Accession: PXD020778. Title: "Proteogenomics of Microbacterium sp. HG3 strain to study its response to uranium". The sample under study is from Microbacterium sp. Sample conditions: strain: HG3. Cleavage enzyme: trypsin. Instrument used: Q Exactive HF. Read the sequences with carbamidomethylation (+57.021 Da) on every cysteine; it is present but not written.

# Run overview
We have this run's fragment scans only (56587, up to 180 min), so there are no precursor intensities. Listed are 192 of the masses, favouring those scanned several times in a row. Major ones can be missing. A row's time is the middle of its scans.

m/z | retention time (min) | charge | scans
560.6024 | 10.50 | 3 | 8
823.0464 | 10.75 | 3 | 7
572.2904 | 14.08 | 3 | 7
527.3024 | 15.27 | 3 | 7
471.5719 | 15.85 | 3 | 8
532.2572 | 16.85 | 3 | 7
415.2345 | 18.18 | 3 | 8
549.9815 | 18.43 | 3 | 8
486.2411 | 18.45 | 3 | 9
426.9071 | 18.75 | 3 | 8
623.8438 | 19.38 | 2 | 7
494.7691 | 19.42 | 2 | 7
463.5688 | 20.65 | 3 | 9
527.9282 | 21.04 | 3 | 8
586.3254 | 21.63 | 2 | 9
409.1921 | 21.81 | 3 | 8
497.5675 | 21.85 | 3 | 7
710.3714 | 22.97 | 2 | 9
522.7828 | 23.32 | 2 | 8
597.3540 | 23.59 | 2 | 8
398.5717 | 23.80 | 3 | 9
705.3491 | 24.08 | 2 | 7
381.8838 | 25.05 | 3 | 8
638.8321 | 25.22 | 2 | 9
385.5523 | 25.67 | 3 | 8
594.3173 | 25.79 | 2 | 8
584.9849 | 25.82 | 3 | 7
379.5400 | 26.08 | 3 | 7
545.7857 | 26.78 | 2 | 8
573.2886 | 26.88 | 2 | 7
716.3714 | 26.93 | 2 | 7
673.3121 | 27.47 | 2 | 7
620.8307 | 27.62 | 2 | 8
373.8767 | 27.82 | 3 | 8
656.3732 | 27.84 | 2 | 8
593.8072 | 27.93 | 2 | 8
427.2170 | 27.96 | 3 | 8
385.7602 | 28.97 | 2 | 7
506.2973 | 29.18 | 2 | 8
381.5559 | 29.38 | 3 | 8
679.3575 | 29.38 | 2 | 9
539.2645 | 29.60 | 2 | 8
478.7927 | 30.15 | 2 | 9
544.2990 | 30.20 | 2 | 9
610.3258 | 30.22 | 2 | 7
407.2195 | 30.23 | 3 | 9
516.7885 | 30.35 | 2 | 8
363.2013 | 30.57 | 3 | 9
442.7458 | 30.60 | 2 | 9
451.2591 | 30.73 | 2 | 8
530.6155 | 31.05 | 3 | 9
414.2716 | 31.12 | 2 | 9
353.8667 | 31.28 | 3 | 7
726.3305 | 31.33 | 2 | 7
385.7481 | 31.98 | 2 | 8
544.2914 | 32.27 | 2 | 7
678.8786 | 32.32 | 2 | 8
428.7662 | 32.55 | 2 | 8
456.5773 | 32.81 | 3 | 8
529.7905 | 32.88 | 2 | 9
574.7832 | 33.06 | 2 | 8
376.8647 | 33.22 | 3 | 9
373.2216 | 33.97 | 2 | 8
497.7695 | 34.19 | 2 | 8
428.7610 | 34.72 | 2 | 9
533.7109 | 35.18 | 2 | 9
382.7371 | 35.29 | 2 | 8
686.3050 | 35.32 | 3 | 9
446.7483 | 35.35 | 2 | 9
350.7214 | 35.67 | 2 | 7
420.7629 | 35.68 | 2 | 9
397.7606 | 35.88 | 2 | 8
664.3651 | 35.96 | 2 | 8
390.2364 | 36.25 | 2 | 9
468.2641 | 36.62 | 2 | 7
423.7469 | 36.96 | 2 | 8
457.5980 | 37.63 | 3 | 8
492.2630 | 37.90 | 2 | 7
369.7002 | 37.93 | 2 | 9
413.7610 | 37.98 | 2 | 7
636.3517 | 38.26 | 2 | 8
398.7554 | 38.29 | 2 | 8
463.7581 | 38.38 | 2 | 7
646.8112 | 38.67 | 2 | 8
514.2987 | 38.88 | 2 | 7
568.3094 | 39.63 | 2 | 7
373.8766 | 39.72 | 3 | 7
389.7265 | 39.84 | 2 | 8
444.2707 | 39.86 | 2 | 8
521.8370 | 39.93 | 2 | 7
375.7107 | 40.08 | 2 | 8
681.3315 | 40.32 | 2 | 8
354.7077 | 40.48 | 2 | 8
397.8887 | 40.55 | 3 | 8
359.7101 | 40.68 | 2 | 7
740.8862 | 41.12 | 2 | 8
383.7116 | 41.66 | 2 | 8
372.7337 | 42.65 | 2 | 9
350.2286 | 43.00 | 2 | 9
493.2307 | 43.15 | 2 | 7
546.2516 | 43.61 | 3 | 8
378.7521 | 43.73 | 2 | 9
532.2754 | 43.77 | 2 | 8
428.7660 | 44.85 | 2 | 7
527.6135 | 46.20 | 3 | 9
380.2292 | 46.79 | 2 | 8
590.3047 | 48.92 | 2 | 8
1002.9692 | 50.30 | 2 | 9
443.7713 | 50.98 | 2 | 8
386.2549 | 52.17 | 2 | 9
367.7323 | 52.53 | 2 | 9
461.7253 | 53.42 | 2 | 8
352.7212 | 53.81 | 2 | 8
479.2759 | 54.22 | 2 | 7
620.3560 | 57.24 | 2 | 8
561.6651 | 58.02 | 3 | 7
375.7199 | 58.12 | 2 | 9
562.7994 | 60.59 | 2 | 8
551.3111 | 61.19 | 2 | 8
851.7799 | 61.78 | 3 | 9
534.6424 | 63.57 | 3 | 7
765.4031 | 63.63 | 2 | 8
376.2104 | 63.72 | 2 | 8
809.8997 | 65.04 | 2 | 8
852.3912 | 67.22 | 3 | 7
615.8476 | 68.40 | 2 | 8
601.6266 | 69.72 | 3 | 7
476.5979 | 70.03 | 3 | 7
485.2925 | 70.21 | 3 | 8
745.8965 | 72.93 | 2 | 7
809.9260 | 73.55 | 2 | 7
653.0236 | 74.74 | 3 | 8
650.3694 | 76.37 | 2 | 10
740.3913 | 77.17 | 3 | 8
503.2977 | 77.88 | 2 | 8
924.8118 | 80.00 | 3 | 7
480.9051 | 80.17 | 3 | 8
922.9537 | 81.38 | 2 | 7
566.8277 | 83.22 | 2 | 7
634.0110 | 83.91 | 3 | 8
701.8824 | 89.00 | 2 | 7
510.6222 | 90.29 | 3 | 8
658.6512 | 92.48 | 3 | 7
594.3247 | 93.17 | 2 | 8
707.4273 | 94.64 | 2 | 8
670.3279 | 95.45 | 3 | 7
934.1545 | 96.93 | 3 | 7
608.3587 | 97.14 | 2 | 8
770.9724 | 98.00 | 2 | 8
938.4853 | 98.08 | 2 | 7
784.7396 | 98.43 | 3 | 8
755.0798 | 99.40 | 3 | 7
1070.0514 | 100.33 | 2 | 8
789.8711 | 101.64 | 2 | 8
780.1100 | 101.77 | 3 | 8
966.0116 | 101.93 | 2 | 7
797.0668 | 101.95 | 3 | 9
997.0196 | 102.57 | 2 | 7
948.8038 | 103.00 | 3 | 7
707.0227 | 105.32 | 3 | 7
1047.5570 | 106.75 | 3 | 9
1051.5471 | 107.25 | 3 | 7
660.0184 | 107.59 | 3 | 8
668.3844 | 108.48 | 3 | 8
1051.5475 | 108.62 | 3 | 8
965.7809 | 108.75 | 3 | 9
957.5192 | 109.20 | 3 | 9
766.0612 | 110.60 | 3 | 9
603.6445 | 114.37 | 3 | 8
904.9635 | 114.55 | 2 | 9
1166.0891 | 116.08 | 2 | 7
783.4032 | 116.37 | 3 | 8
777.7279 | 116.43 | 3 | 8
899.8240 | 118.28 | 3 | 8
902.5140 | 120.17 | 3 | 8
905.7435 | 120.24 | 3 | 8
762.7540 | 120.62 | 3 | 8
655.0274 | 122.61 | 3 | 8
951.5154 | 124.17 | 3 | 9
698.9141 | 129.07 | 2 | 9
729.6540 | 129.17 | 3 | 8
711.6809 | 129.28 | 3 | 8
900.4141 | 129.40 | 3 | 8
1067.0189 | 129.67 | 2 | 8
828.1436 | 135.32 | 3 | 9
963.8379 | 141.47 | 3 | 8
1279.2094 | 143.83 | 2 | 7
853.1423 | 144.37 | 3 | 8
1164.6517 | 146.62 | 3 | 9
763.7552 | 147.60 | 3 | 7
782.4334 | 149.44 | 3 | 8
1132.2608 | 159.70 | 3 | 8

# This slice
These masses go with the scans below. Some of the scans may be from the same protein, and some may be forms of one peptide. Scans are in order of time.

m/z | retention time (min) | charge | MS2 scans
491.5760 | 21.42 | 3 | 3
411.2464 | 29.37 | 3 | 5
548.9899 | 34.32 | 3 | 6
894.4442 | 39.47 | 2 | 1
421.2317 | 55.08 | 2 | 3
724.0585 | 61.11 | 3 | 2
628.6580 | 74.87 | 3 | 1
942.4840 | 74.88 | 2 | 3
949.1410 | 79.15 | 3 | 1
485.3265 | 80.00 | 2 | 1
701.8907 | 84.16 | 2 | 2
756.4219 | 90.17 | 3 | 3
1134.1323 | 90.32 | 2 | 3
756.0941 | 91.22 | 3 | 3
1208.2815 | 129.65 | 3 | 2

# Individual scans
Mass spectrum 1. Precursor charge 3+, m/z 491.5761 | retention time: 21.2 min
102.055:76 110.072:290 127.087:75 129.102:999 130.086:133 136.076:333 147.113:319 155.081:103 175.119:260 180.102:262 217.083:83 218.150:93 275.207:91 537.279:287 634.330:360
Peak labels: 634.330: y5, 136.076: immonium Y, 175.119: y1
Proposed peptides:
1. TTTYRTDSWSVR | tentative
From: NTF2-like N-terminal transpeptidase domain-containing protein (PWF71_11385, A0AAJ5SLJ5, Microbacterium maritypicum), if the peptide is right

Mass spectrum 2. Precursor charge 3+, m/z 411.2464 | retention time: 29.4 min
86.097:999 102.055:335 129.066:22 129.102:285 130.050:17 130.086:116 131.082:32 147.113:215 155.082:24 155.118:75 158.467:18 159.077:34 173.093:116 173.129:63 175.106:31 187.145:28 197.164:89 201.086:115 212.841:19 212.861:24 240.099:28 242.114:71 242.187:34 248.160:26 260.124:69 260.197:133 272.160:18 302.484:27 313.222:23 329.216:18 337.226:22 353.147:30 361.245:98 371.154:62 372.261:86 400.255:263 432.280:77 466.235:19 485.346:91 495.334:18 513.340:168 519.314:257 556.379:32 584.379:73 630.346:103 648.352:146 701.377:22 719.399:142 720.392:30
Peak labels: 86.097: immonium L/I, 102.055: immonium E, 129.102: y1-H2O, 400.255: b4, 519.314: y5, 147.113: y1, 513.340: b5, 648.352: y6, 719.399: y7, 260.197: y2, 130.086: y1-NH3, 173.093: internal AT, 201.086: internal AE, 630.346: y6-H2O, 361.245: y3, 485.346: a5, 372.261: a4, 432.280: y4, 584.379: b6, 242.114: internal SAT-H2O, 260.124: internal SAT, 159.077: internal SA, 242.187: b2, 556.379: a6, 131.082: internal SA-CO, 155.082: internal AT-H2O, 701.377: y7-H2O, 329.216: b3, 495.334: b5-H2O, 272.160: internal LSA
Proposed peptides:
1. KLSAIAESATLK | firm
From: Aminotransferase (PWF71_13545, A0AAJ5SKU3, Microbacterium maritypicum)

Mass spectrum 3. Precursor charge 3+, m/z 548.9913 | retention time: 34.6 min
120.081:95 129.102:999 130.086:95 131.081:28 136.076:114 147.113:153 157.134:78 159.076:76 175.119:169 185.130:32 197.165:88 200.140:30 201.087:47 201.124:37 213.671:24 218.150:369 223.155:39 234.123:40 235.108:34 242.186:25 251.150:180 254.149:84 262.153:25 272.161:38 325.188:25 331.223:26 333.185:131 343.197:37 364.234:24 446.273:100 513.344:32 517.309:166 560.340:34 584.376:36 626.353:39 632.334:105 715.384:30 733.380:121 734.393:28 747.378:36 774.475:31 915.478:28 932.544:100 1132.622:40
Relative to scan 2, this peptide measures about 413.23 Da heavier. The peaks in common include scan 2's b2, b5, b6 and y1. Moved by the same mass: scan 2's y3 to 774.475 (y7 here), y5 to 932.544 (y9 here), y7 to 1132.622 (y11 here).
Peak labels: 129.102: y1-H2O, 218.150: y2, 147.113: y1, 932.544: y9, 130.086: y1-NH3, 1132.622: y11, 272.161: y5-NH3++, 343.197: internal KVD, 201.124: y2-NH3, 584.376: b6, 560.340: y5, 513.344: b5, 774.475: y7, 200.140: y2-H2O, 242.186: b2
Proposed peptides:
1. KLSAIAESATLKVDAK | firm
From: Aminotransferase (PWF71_13545, A0AAJ5SKU3, Microbacterium maritypicum)

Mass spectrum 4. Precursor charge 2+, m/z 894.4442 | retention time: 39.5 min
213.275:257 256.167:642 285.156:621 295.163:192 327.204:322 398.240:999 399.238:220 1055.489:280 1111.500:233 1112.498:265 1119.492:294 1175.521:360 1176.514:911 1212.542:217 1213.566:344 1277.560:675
Peak labels: 398.240: b5, 1176.514: y10, 1277.560: y11, 256.167: b3, 1213.566: y11-CH4SO, 327.204: b4, 1119.492: y9
Proposed peptides:
1. AAIAALTGPQDEAEKM(ox)R | good
From: Aminotransferase (PWF71_13545, A0AAJ5SKU3, Microbacterium maritypicum)

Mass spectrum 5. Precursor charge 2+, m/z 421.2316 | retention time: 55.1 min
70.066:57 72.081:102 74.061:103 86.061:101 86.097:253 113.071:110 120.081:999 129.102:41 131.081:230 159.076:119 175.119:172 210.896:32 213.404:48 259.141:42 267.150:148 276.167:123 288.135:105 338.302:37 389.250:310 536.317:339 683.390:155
Peak labels: 120.081: immonium F, 536.317: y4, 389.250: y3, 86.097: immonium L/I, 131.081: a2, 175.119: y1, 683.390: y5, 276.167: y2, 159.076: b2, 288.135: b3-H2O, 74.061: immonium T, 259.141: y2-NH3
Proposed peptides:
1. GTFFLTR | firm
From: SDR family oxidoreductase (F6W70_15885, A0AAD3ZXL1, Microbacterium maritypicum)

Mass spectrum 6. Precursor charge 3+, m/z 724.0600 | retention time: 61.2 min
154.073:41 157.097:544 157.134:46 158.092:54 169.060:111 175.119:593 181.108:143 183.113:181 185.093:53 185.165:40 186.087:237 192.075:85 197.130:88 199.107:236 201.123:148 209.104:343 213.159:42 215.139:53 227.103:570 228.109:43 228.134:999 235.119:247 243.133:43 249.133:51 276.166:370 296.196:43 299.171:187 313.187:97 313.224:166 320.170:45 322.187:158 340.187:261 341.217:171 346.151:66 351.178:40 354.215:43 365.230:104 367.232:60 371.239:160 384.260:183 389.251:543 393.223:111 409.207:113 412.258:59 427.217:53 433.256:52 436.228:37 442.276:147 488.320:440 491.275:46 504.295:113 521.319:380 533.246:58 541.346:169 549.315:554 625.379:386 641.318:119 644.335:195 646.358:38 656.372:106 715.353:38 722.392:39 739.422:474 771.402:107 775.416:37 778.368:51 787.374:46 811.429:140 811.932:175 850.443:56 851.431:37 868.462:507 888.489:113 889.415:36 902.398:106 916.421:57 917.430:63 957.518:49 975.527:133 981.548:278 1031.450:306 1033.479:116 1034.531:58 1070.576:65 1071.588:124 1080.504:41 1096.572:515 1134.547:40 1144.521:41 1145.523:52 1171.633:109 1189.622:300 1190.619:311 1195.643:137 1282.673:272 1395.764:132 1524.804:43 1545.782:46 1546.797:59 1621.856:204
Peak labels: 228.134: b3, 175.119: y1, 227.103: internal PE, 549.315: b6, 157.097: b2, 389.251: y3, 1096.572: y9, 868.462: y7, 739.422: y6, 488.320: y4, 625.379: y5, 521.319: a6, 276.166: y2, 209.104: internal AH, 1190.619: b12 iso1, 1189.622: b12, 981.548: y8, 1282.673: y11, 340.187: internal PEL, 235.119: internal HP, 199.107: internal PE-CO, 1621.856: y14, 384.260: a5, 183.113: internal LS-H2O, 811.932: y14++ iso1, 341.217: b4, 313.224: a4, 371.239: y3-H2O, 322.187: internal LAH, 201.123: internal LS, 181.108: internal AH-CO, 811.429: y14++, 1195.643: y10, 975.527: b10, 1395.764: y12, 641.318: internal PELSVD, 888.489: b9, 393.223: internal ALAH, 197.130: internal IT-H2O, 412.258: b5, 1546.797: b15 iso1, 158.092: y1-NH3, 427.217: internal PELS, 215.139: internal IT, 957.518: b10-H2O, 1545.782: b15, 491.275: y8++, 1524.804: y13, 243.133: internal EL, 213.159: internal VI, 351.178: internal NHV, 185.165: internal VI-CO, 722.392: y6-NH3, 851.431: y7-NH3, 775.416: b8
Proposed peptides:
1. GVALAHPELSVDLENHVITR | firm

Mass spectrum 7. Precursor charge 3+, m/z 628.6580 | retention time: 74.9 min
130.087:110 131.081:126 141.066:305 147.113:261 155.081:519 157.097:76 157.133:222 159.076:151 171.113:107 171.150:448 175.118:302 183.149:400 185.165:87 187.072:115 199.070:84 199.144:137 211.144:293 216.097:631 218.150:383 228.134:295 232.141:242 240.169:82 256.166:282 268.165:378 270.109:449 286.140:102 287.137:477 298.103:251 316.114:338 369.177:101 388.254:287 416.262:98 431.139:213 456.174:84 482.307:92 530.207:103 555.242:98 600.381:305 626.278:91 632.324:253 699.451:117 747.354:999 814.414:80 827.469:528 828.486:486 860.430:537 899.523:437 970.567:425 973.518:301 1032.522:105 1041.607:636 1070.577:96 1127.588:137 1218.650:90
Peak labels: 747.354: y7, 860.430: y8, 270.109: b3-H2O, 218.150: y2, 268.165: internal IGP, 316.114: internal EEG, 141.066: b2-H2O, 973.518: y9, 228.134: internal GVA, 388.254: y4, 147.113: y1, 632.324: y6, 298.103: internal EEG-H2O, 431.139: internal DEDA, 159.076: b2, 1127.588: y11, 131.081: a2, 130.087: y1-NH3, 286.140: internal EGV, 555.242: b6-H2O, 1070.577: y10, 626.278: b7-H2O, 456.174: b5-H2O
Proposed peptides:
1. GTEEGVAIGPLIDEDAVAK | firm

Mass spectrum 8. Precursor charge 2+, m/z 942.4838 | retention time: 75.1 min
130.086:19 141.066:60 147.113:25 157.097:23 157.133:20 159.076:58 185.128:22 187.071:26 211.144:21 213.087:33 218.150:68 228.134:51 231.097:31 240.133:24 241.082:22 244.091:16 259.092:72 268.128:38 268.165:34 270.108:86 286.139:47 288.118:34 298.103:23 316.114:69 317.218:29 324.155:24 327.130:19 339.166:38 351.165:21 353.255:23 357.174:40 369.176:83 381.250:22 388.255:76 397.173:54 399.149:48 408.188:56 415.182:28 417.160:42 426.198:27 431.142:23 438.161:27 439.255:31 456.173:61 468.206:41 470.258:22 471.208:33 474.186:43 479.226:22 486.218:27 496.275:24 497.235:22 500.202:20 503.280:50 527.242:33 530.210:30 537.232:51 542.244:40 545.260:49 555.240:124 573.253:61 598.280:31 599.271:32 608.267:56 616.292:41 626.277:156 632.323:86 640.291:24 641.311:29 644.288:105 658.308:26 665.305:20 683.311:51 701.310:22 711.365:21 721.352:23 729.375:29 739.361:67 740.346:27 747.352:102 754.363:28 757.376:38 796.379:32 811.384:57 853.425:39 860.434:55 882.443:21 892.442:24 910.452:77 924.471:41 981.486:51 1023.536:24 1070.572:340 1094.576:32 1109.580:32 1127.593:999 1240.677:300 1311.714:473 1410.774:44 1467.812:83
Same neutral mass as scan 7, at another charge and at about the same time. Recurring here: scan 7's y1, y2, y4, y6, y7, y8, y10 and y11.
Peak labels: 1127.593: y11, 1311.714: y13, 1070.572: y10, 1240.677: y12, 626.277: b7-H2O, 555.240: b6-H2O, 644.288: b7, 747.352: y7, 632.323: y6, 270.108: b3-H2O, 1467.812: y15, 388.255: y4, 259.092: internal EE, 316.114: internal EEG, 218.150: y2, 739.361: b8-H2O, 573.253: b6, 456.173: b5-H2O, 141.066: b2-H2O, 159.076: b2, 860.434: y8, 228.134: internal GVA, 503.280: y5, 545.260: a6, 399.149: b4-H2O, 286.139: internal EGV, 1410.774: y14, 474.186: b5, 417.160: b4, 616.292: a7, 357.174: internal EGVA, 268.128: internal EGV-H2O, 757.376: b8, 288.118: b3, 268.165: internal IGP, 213.087: internal TE-H2O, 1109.580: y11-H2O, 796.379: b9-H2O, 439.255: internal PLID, 231.097: internal TE, 729.375: a8, 317.218: y3, 415.182: internal EEGV, 187.071: internal EG, 147.113: y1, 157.097: internal GV, 431.142: internal DEDA, 298.103: internal EEG-H2O, 381.250: internal IGPL, 185.128: internal AI, 241.082: internal EE-H2O, 211.144: internal PL, 157.133: internal AI-CO, 130.086: y1-NH3
Proposed peptides:
1. GTEEGVAIGPLIDEDAVAK | firm

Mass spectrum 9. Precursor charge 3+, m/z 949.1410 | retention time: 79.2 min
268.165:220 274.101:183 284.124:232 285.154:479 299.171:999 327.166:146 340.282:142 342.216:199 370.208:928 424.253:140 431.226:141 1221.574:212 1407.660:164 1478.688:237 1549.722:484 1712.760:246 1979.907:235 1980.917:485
Peak labels: 299.171: b3, 370.208: b4, 1980.917: y21 iso1, 1549.722: y17, 285.154: internal NAV, 1712.760: y18, 1478.688: y16, 1979.907: y21, 284.124: internal GEP, 268.165: internal IPG, 1221.574: y13, 1407.660: y15, 431.226: internal PGLY
Proposed peptides:
1. ALNAVGEPIPGLYAAGEASGFGGGGVHGYR with an M+1 precursor | good

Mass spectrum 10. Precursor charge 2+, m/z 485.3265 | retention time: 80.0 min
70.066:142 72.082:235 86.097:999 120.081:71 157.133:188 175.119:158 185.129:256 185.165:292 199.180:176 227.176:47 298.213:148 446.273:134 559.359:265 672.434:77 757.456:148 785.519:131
Peak labels: 86.097: immonium L/I, 559.359: y5, 185.129: b2, 157.133: a2, 199.180: internal LL-CO, 175.119: y1, 298.213: b3, 446.273: y4, 785.519: y7, 672.434: y6, 227.176: internal LL
Proposed peptides:
1. LALLIGTLR | firm

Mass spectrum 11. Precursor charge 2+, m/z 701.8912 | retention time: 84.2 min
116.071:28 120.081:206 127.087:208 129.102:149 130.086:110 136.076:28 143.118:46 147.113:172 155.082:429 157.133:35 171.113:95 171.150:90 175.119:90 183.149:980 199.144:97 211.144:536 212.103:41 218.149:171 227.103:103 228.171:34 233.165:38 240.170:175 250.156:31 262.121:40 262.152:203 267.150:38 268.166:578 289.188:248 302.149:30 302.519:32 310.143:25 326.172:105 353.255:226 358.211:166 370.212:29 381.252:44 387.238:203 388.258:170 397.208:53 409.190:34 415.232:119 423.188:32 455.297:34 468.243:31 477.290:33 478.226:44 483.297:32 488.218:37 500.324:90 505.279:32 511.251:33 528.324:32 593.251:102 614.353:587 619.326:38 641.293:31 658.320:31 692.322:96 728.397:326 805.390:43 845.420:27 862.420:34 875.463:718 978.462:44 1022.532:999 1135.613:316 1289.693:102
Peak labels: 1022.532: y9, 183.149: internal PL-CO, 875.463: y8, 614.353: y6, 268.166: b3, 211.144: internal PL, 155.082: internal GP, 728.397: y7, 1135.613: y10, 289.188: y3, 353.255: a4, 127.087: internal GP-CO, 120.081: immonium F, 240.170: a3, 147.113: y1, 218.149: y2, 388.258: y4, 358.211: internal PLF, 129.102: y1-H2O, 415.232: internal GPLF, 130.086: y1-NH3, 326.172: internal PEV, 227.103: internal PE, 1289.693: y12, 171.113: b2, 500.324: a5, 397.208: internal PEVA, 143.118: a2, 381.252: b4, 212.103: internal NP, 262.121: internal FN, 619.326: internal PLFFN, 488.218: internal FNPE, 409.190: internal FFN, 505.279: internal PLFF, 528.324: b5, 468.243: internal PEVAA, 250.156: b3-H2O
Proposed peptides:
1. IGPLFFNPEVAAK | firm
From: Amino acid ABC transporter permease (F6W70_13270, A0A4Y4B8R8, Microbacterium maritypicum)

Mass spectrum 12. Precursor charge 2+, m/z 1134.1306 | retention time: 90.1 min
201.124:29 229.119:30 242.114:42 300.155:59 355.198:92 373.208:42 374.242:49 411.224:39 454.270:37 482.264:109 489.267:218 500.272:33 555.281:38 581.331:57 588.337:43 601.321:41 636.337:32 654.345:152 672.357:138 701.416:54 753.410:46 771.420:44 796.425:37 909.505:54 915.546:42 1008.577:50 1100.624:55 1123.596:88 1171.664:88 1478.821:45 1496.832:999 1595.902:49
Peak labels: 1496.832: y15, 489.267: y5, 654.345: b7-H2O, 672.357: b7, 355.198: b4-H2O, 1171.664: y12, 300.155: internal VEA, 1100.624: y11, 701.416: y7, 1595.902: y16, 374.242: y4, 753.410: b8-H2O, 1478.821: y15-H2O, 771.420: b8, 588.337: y6, 915.546: y9, 242.114: b3-H2O, 373.208: b4, 601.321: b6, 454.270: b5-H2O, 229.119: internal VE, 201.124: y2-NH3
Proposed peptides:
1. ATSIVEAVPEVAGQTILVN(deam)GVAK | firm
From: Aminotransferase (PWF71_13545, A0AAJ5SKU3, Microbacterium maritypicum)

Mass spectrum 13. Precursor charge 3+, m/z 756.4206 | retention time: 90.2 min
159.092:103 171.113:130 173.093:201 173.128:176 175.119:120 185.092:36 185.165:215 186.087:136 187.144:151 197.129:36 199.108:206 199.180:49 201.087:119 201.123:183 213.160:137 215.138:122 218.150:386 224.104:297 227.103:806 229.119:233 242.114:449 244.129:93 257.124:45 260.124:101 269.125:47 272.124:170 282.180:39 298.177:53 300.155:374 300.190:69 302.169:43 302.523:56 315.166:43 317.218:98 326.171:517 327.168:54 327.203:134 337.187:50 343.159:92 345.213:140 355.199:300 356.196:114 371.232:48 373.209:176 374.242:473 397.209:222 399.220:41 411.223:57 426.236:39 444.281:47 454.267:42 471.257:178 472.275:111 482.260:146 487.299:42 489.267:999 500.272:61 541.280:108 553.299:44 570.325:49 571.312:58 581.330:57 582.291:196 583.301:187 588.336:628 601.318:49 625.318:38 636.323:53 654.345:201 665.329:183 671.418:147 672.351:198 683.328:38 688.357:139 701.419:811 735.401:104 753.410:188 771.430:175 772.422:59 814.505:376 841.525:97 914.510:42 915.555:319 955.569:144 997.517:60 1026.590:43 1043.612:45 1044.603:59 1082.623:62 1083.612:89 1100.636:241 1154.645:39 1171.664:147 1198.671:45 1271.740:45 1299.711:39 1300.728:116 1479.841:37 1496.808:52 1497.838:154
Same neutral mass as scan 12, at another charge and at about the same time. The peaks in common include that scan's y4, y5, y6, y7, y9, y11, y12 and y15.
Peak labels: 489.267: y5, 701.419: y7, 227.103: internal PE, 588.336: y6, 326.171: internal VPE, 374.242: y4, 242.114: b3-H2O, 218.150: y2, 814.505: y8, 300.155: internal VEA, 915.555: y9, 355.199: b4-H2O, 1100.636: y11, 229.119: internal VE, 397.209: internal EAVP, 185.165: internal IV-CO, 199.108: internal PE-CO, 173.093: b2, 654.345: b7-H2O, 672.351: b7, 582.291: internal PEVAGQ, 753.410: b8-H2O, 583.301: b6-H2O, 201.123: y2-NH3, 373.209: b4, 771.430: b8, 272.124: internal VN(deam)G, 187.144: internal TI-CO, 1171.664: y12, 345.213: a4, 213.160: internal IV, 186.087: internal GQ, 171.113: internal AV, 215.138: internal TI, 201.087: internal EA, 472.275: b5, 260.124: b3, 317.218: y3, 343.159: internal N(deam)GVA, 1083.612: y11-NH3, 300.190: y3-NH3, 1082.623: y11-H2O, 997.517: b10, 571.312: y6-NH3, 1496.808: y15, 601.318: b6, 444.281: a5, 1043.612: y10, 257.124: internal AGQ, 302.169: internal TSI, 1026.590: y10-NH3, 454.267: b5-H2O, 1154.645: y12-NH3, 197.129: internal VP
Proposed peptides:
1. ATSIVEAVPEVAGQTILVN(deam)GVAK | firm
From: Aminotransferase (PWF71_13545, A0AAJ5SKU3, Microbacterium maritypicum)

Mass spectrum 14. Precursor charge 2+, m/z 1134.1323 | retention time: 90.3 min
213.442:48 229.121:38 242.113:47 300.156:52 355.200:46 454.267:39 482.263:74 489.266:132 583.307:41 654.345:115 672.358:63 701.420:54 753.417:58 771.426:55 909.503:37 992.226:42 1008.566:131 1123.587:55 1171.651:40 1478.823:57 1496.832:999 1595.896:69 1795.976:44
Same precursor as scan 12 and at about the same time. The peaks in common include that scan's b7, b8, y5, y7, y15 and y16.
Peak labels: 1496.832: y15, 489.266: y5, 654.345: b7-H2O, 1595.896: y16, 672.358: b7, 753.417: b8-H2O, 1478.823: y15-H2O, 771.426: b8, 701.420: y7, 300.156: internal VEA, 242.113: b3-H2O, 355.200: b4-H2O, 1795.976: y18, 583.307: b6-H2O, 454.267: b5-H2O
Proposed peptides:
1. ATSIVEAVPEVAGQTILVN(deam)GVAK | fair
From: Aminotransferase (PWF71_13545, A0AAJ5SKU3, Microbacterium maritypicum), if the peptide is right

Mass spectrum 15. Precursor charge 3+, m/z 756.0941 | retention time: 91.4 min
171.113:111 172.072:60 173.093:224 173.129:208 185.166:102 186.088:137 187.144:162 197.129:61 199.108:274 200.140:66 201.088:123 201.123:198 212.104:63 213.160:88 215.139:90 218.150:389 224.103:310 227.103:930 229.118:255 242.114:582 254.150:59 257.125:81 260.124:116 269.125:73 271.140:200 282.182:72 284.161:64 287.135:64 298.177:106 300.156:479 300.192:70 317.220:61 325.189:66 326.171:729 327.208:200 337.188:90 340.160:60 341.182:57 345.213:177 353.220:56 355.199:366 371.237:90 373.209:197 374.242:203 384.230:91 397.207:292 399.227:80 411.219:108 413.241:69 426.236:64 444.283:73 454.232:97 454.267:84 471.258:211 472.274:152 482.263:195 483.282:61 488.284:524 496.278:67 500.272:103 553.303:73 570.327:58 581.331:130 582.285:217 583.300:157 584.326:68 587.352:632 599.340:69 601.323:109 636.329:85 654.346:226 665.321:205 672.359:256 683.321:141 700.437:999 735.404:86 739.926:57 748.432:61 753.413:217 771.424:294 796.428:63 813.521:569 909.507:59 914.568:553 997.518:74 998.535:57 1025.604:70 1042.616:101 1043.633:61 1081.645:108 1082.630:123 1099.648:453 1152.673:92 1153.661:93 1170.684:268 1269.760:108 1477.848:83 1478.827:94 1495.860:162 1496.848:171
Against scan 13, the neutral mass is about 0.98 Da lighter. Shared peaks include scan 13's b5, b6, b7, b8, b10, y2, y3 and y4. Shifted by that mass: that scan's y5 to 488.284, y6 to 587.352, y7 to 700.437, y8 to 813.521, y9 to 914.568.
Peak labels: 700.437: y7, 227.103: internal PE, 326.171: internal VPE, 587.352: y6, 242.114: b3-H2O, 813.521: y8, 914.568: y9, 488.284: y5, 300.156: internal VEA, 1099.648: y11, 218.150: y2, 355.199: b4-H2O, 771.424: b8, 397.207: internal EAVP, 199.108: internal PE-CO, 1170.684: y12, 672.359: b7, 229.118: internal VE, 654.346: b7-H2O, 173.093: b2, 582.285: internal PEVAGQ, 753.413: b8-H2O, 471.258: y5-NH3, 374.242: y4, 271.140: internal VNG, 201.123: y2-NH3, 373.209: b4, 345.213: a4, 187.144: internal TI-CO, 1495.860: y15, 583.300: b6-H2O, 472.274: b5, 186.088: internal GQ, 201.088: internal EA, 1082.630: y11-NH3, 260.124: b3, 171.113: internal AV, 601.323: b6, 1269.760: y13, 1081.645: y11-H2O, 185.166: internal IV-CO, 1042.616: y10, 454.232: internal PEVAG, 1478.827: y15-NH3, 1153.661: y12-NH3, 1152.673: y12-H2O, 215.139: internal TI, 213.160: internal IV, 454.267: b5-H2O, 1477.848: y15-H2O, 257.125: internal AGQ, 399.227: internal VEAV, 997.518: b10, 444.283: a5, 269.125: internal GQT-H2O, 1025.604: y10-NH3, 300.192: y3-NH3, 413.241: internal IVEA, 200.140: y2-H2O, 287.135: internal GQT, 317.220: y3, 748.432: y15++, 197.129: internal VP, 172.072: internal NG, 570.327: y6-NH3, 739.926: y15-NH3++
Proposed peptides:
1. ATSIVEAVPEVAGQTILVNGVAK | firm
From: Aminotransferase (PWF71_13545, A0AAJ5SKU3, Microbacterium maritypicum)

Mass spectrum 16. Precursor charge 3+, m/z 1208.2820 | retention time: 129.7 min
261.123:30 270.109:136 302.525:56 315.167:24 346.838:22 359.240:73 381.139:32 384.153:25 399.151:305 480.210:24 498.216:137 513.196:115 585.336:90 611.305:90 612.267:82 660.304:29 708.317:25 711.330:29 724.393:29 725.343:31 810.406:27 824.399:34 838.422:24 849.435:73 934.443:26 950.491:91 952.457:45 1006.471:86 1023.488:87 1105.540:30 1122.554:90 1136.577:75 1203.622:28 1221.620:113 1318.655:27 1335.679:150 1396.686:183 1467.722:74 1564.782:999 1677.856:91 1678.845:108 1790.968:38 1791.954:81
Peak labels: 1564.782: y13, 399.151: internal PGDE, 1396.686: y11, 1335.679: b12, 498.216: internal PGDEV, 270.109: internal PGD, 1221.620: b11, 1678.845: y14 iso1, 1677.856: y14, 950.491: y8, 1122.554: b10, 611.305: internal PGDEVL, 585.336: y5, 1023.488: b9, 1006.471: b9-NH3, 1136.577: y9, 1467.722: y12, 359.240: y3, 849.435: y7, 952.457: b8, 1790.968: y15, 824.399: b7, 1105.540: b10-NH3, 261.123: internal PY, 660.304: b6-NH3, 1203.622: b11-H2O, 1318.655: b12-NH3, 934.443: b8-H2O, 384.153: internal NPGD, 315.167: b3
Proposed peptides:
1. QSVYQAFQAVVNPGDEVLLPAPYWTTYPEAIR | firm
From: Aminotransferase (PWF71_13545, A0AAJ5SKU3, Microbacterium maritypicum)

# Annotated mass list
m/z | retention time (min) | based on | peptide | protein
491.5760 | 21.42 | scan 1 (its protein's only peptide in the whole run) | TTTYRTDSWSVR (uncertain) | NTF2-like N-terminal transpeptidase domain-containing protein (A0AAJ5SLJ5), if the peptide is right (rests on one peptide)
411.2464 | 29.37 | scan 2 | KLSAIAESATLK | Aminotransferase (A0AAJ5SKU3)
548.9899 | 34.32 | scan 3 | KLSAIAESATLKVDAK | Aminotransferase (A0AAJ5SKU3)
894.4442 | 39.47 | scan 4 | AAIAALTGPQDEAEKM(ox)R | Aminotransferase (A0AAJ5SKU3)
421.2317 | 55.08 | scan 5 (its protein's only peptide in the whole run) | GTFFLTR | SDR family oxidoreductase (A0AAD3ZXL1) (rests on one peptide)
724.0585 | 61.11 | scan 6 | GVALAHPELSVDLENHVITR | -
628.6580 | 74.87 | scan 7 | GTEEGVAIGPLIDEDAVAK | -
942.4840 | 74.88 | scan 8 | GTEEGVAIGPLIDEDAVAK | -
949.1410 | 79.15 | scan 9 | ALNAVGEPIPGLYAAGEASGFGGGGVHGYR with an M+1 precursor | -
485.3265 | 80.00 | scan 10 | LALLIGTLR | -
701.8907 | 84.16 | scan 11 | IGPLFFNPEVAAK | Amino acid ABC transporter permease (A0A4Y4B8R8)
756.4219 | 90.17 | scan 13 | ATSIVEAVPEVAGQTILVN(deam)GVAK | Aminotransferase (A0AAJ5SKU3)
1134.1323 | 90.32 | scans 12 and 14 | ATSIVEAVPEVAGQTILVN(deam)GVAK | Aminotransferase (A0AAJ5SKU3)
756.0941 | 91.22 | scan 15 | ATSIVEAVPEVAGQTILVNGVAK | Aminotransferase (A0AAJ5SKU3)
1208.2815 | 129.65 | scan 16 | QSVYQAFQAVVNPGDEVLLPAPYWTTYPEAIR | Aminotransferase (A0AAJ5SKU3)

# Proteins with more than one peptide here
- Scans 2, 3, 4, 12, 13, 15 and 16: 5 peptides of Aminotransferase (PWF71_13545, A0AAJ5SKU3, Microbacterium maritypicum). These scans cover residues 10-25, 106-137, 220-242 and 282-298 of its 399 residues. Scan 14 may belong here too.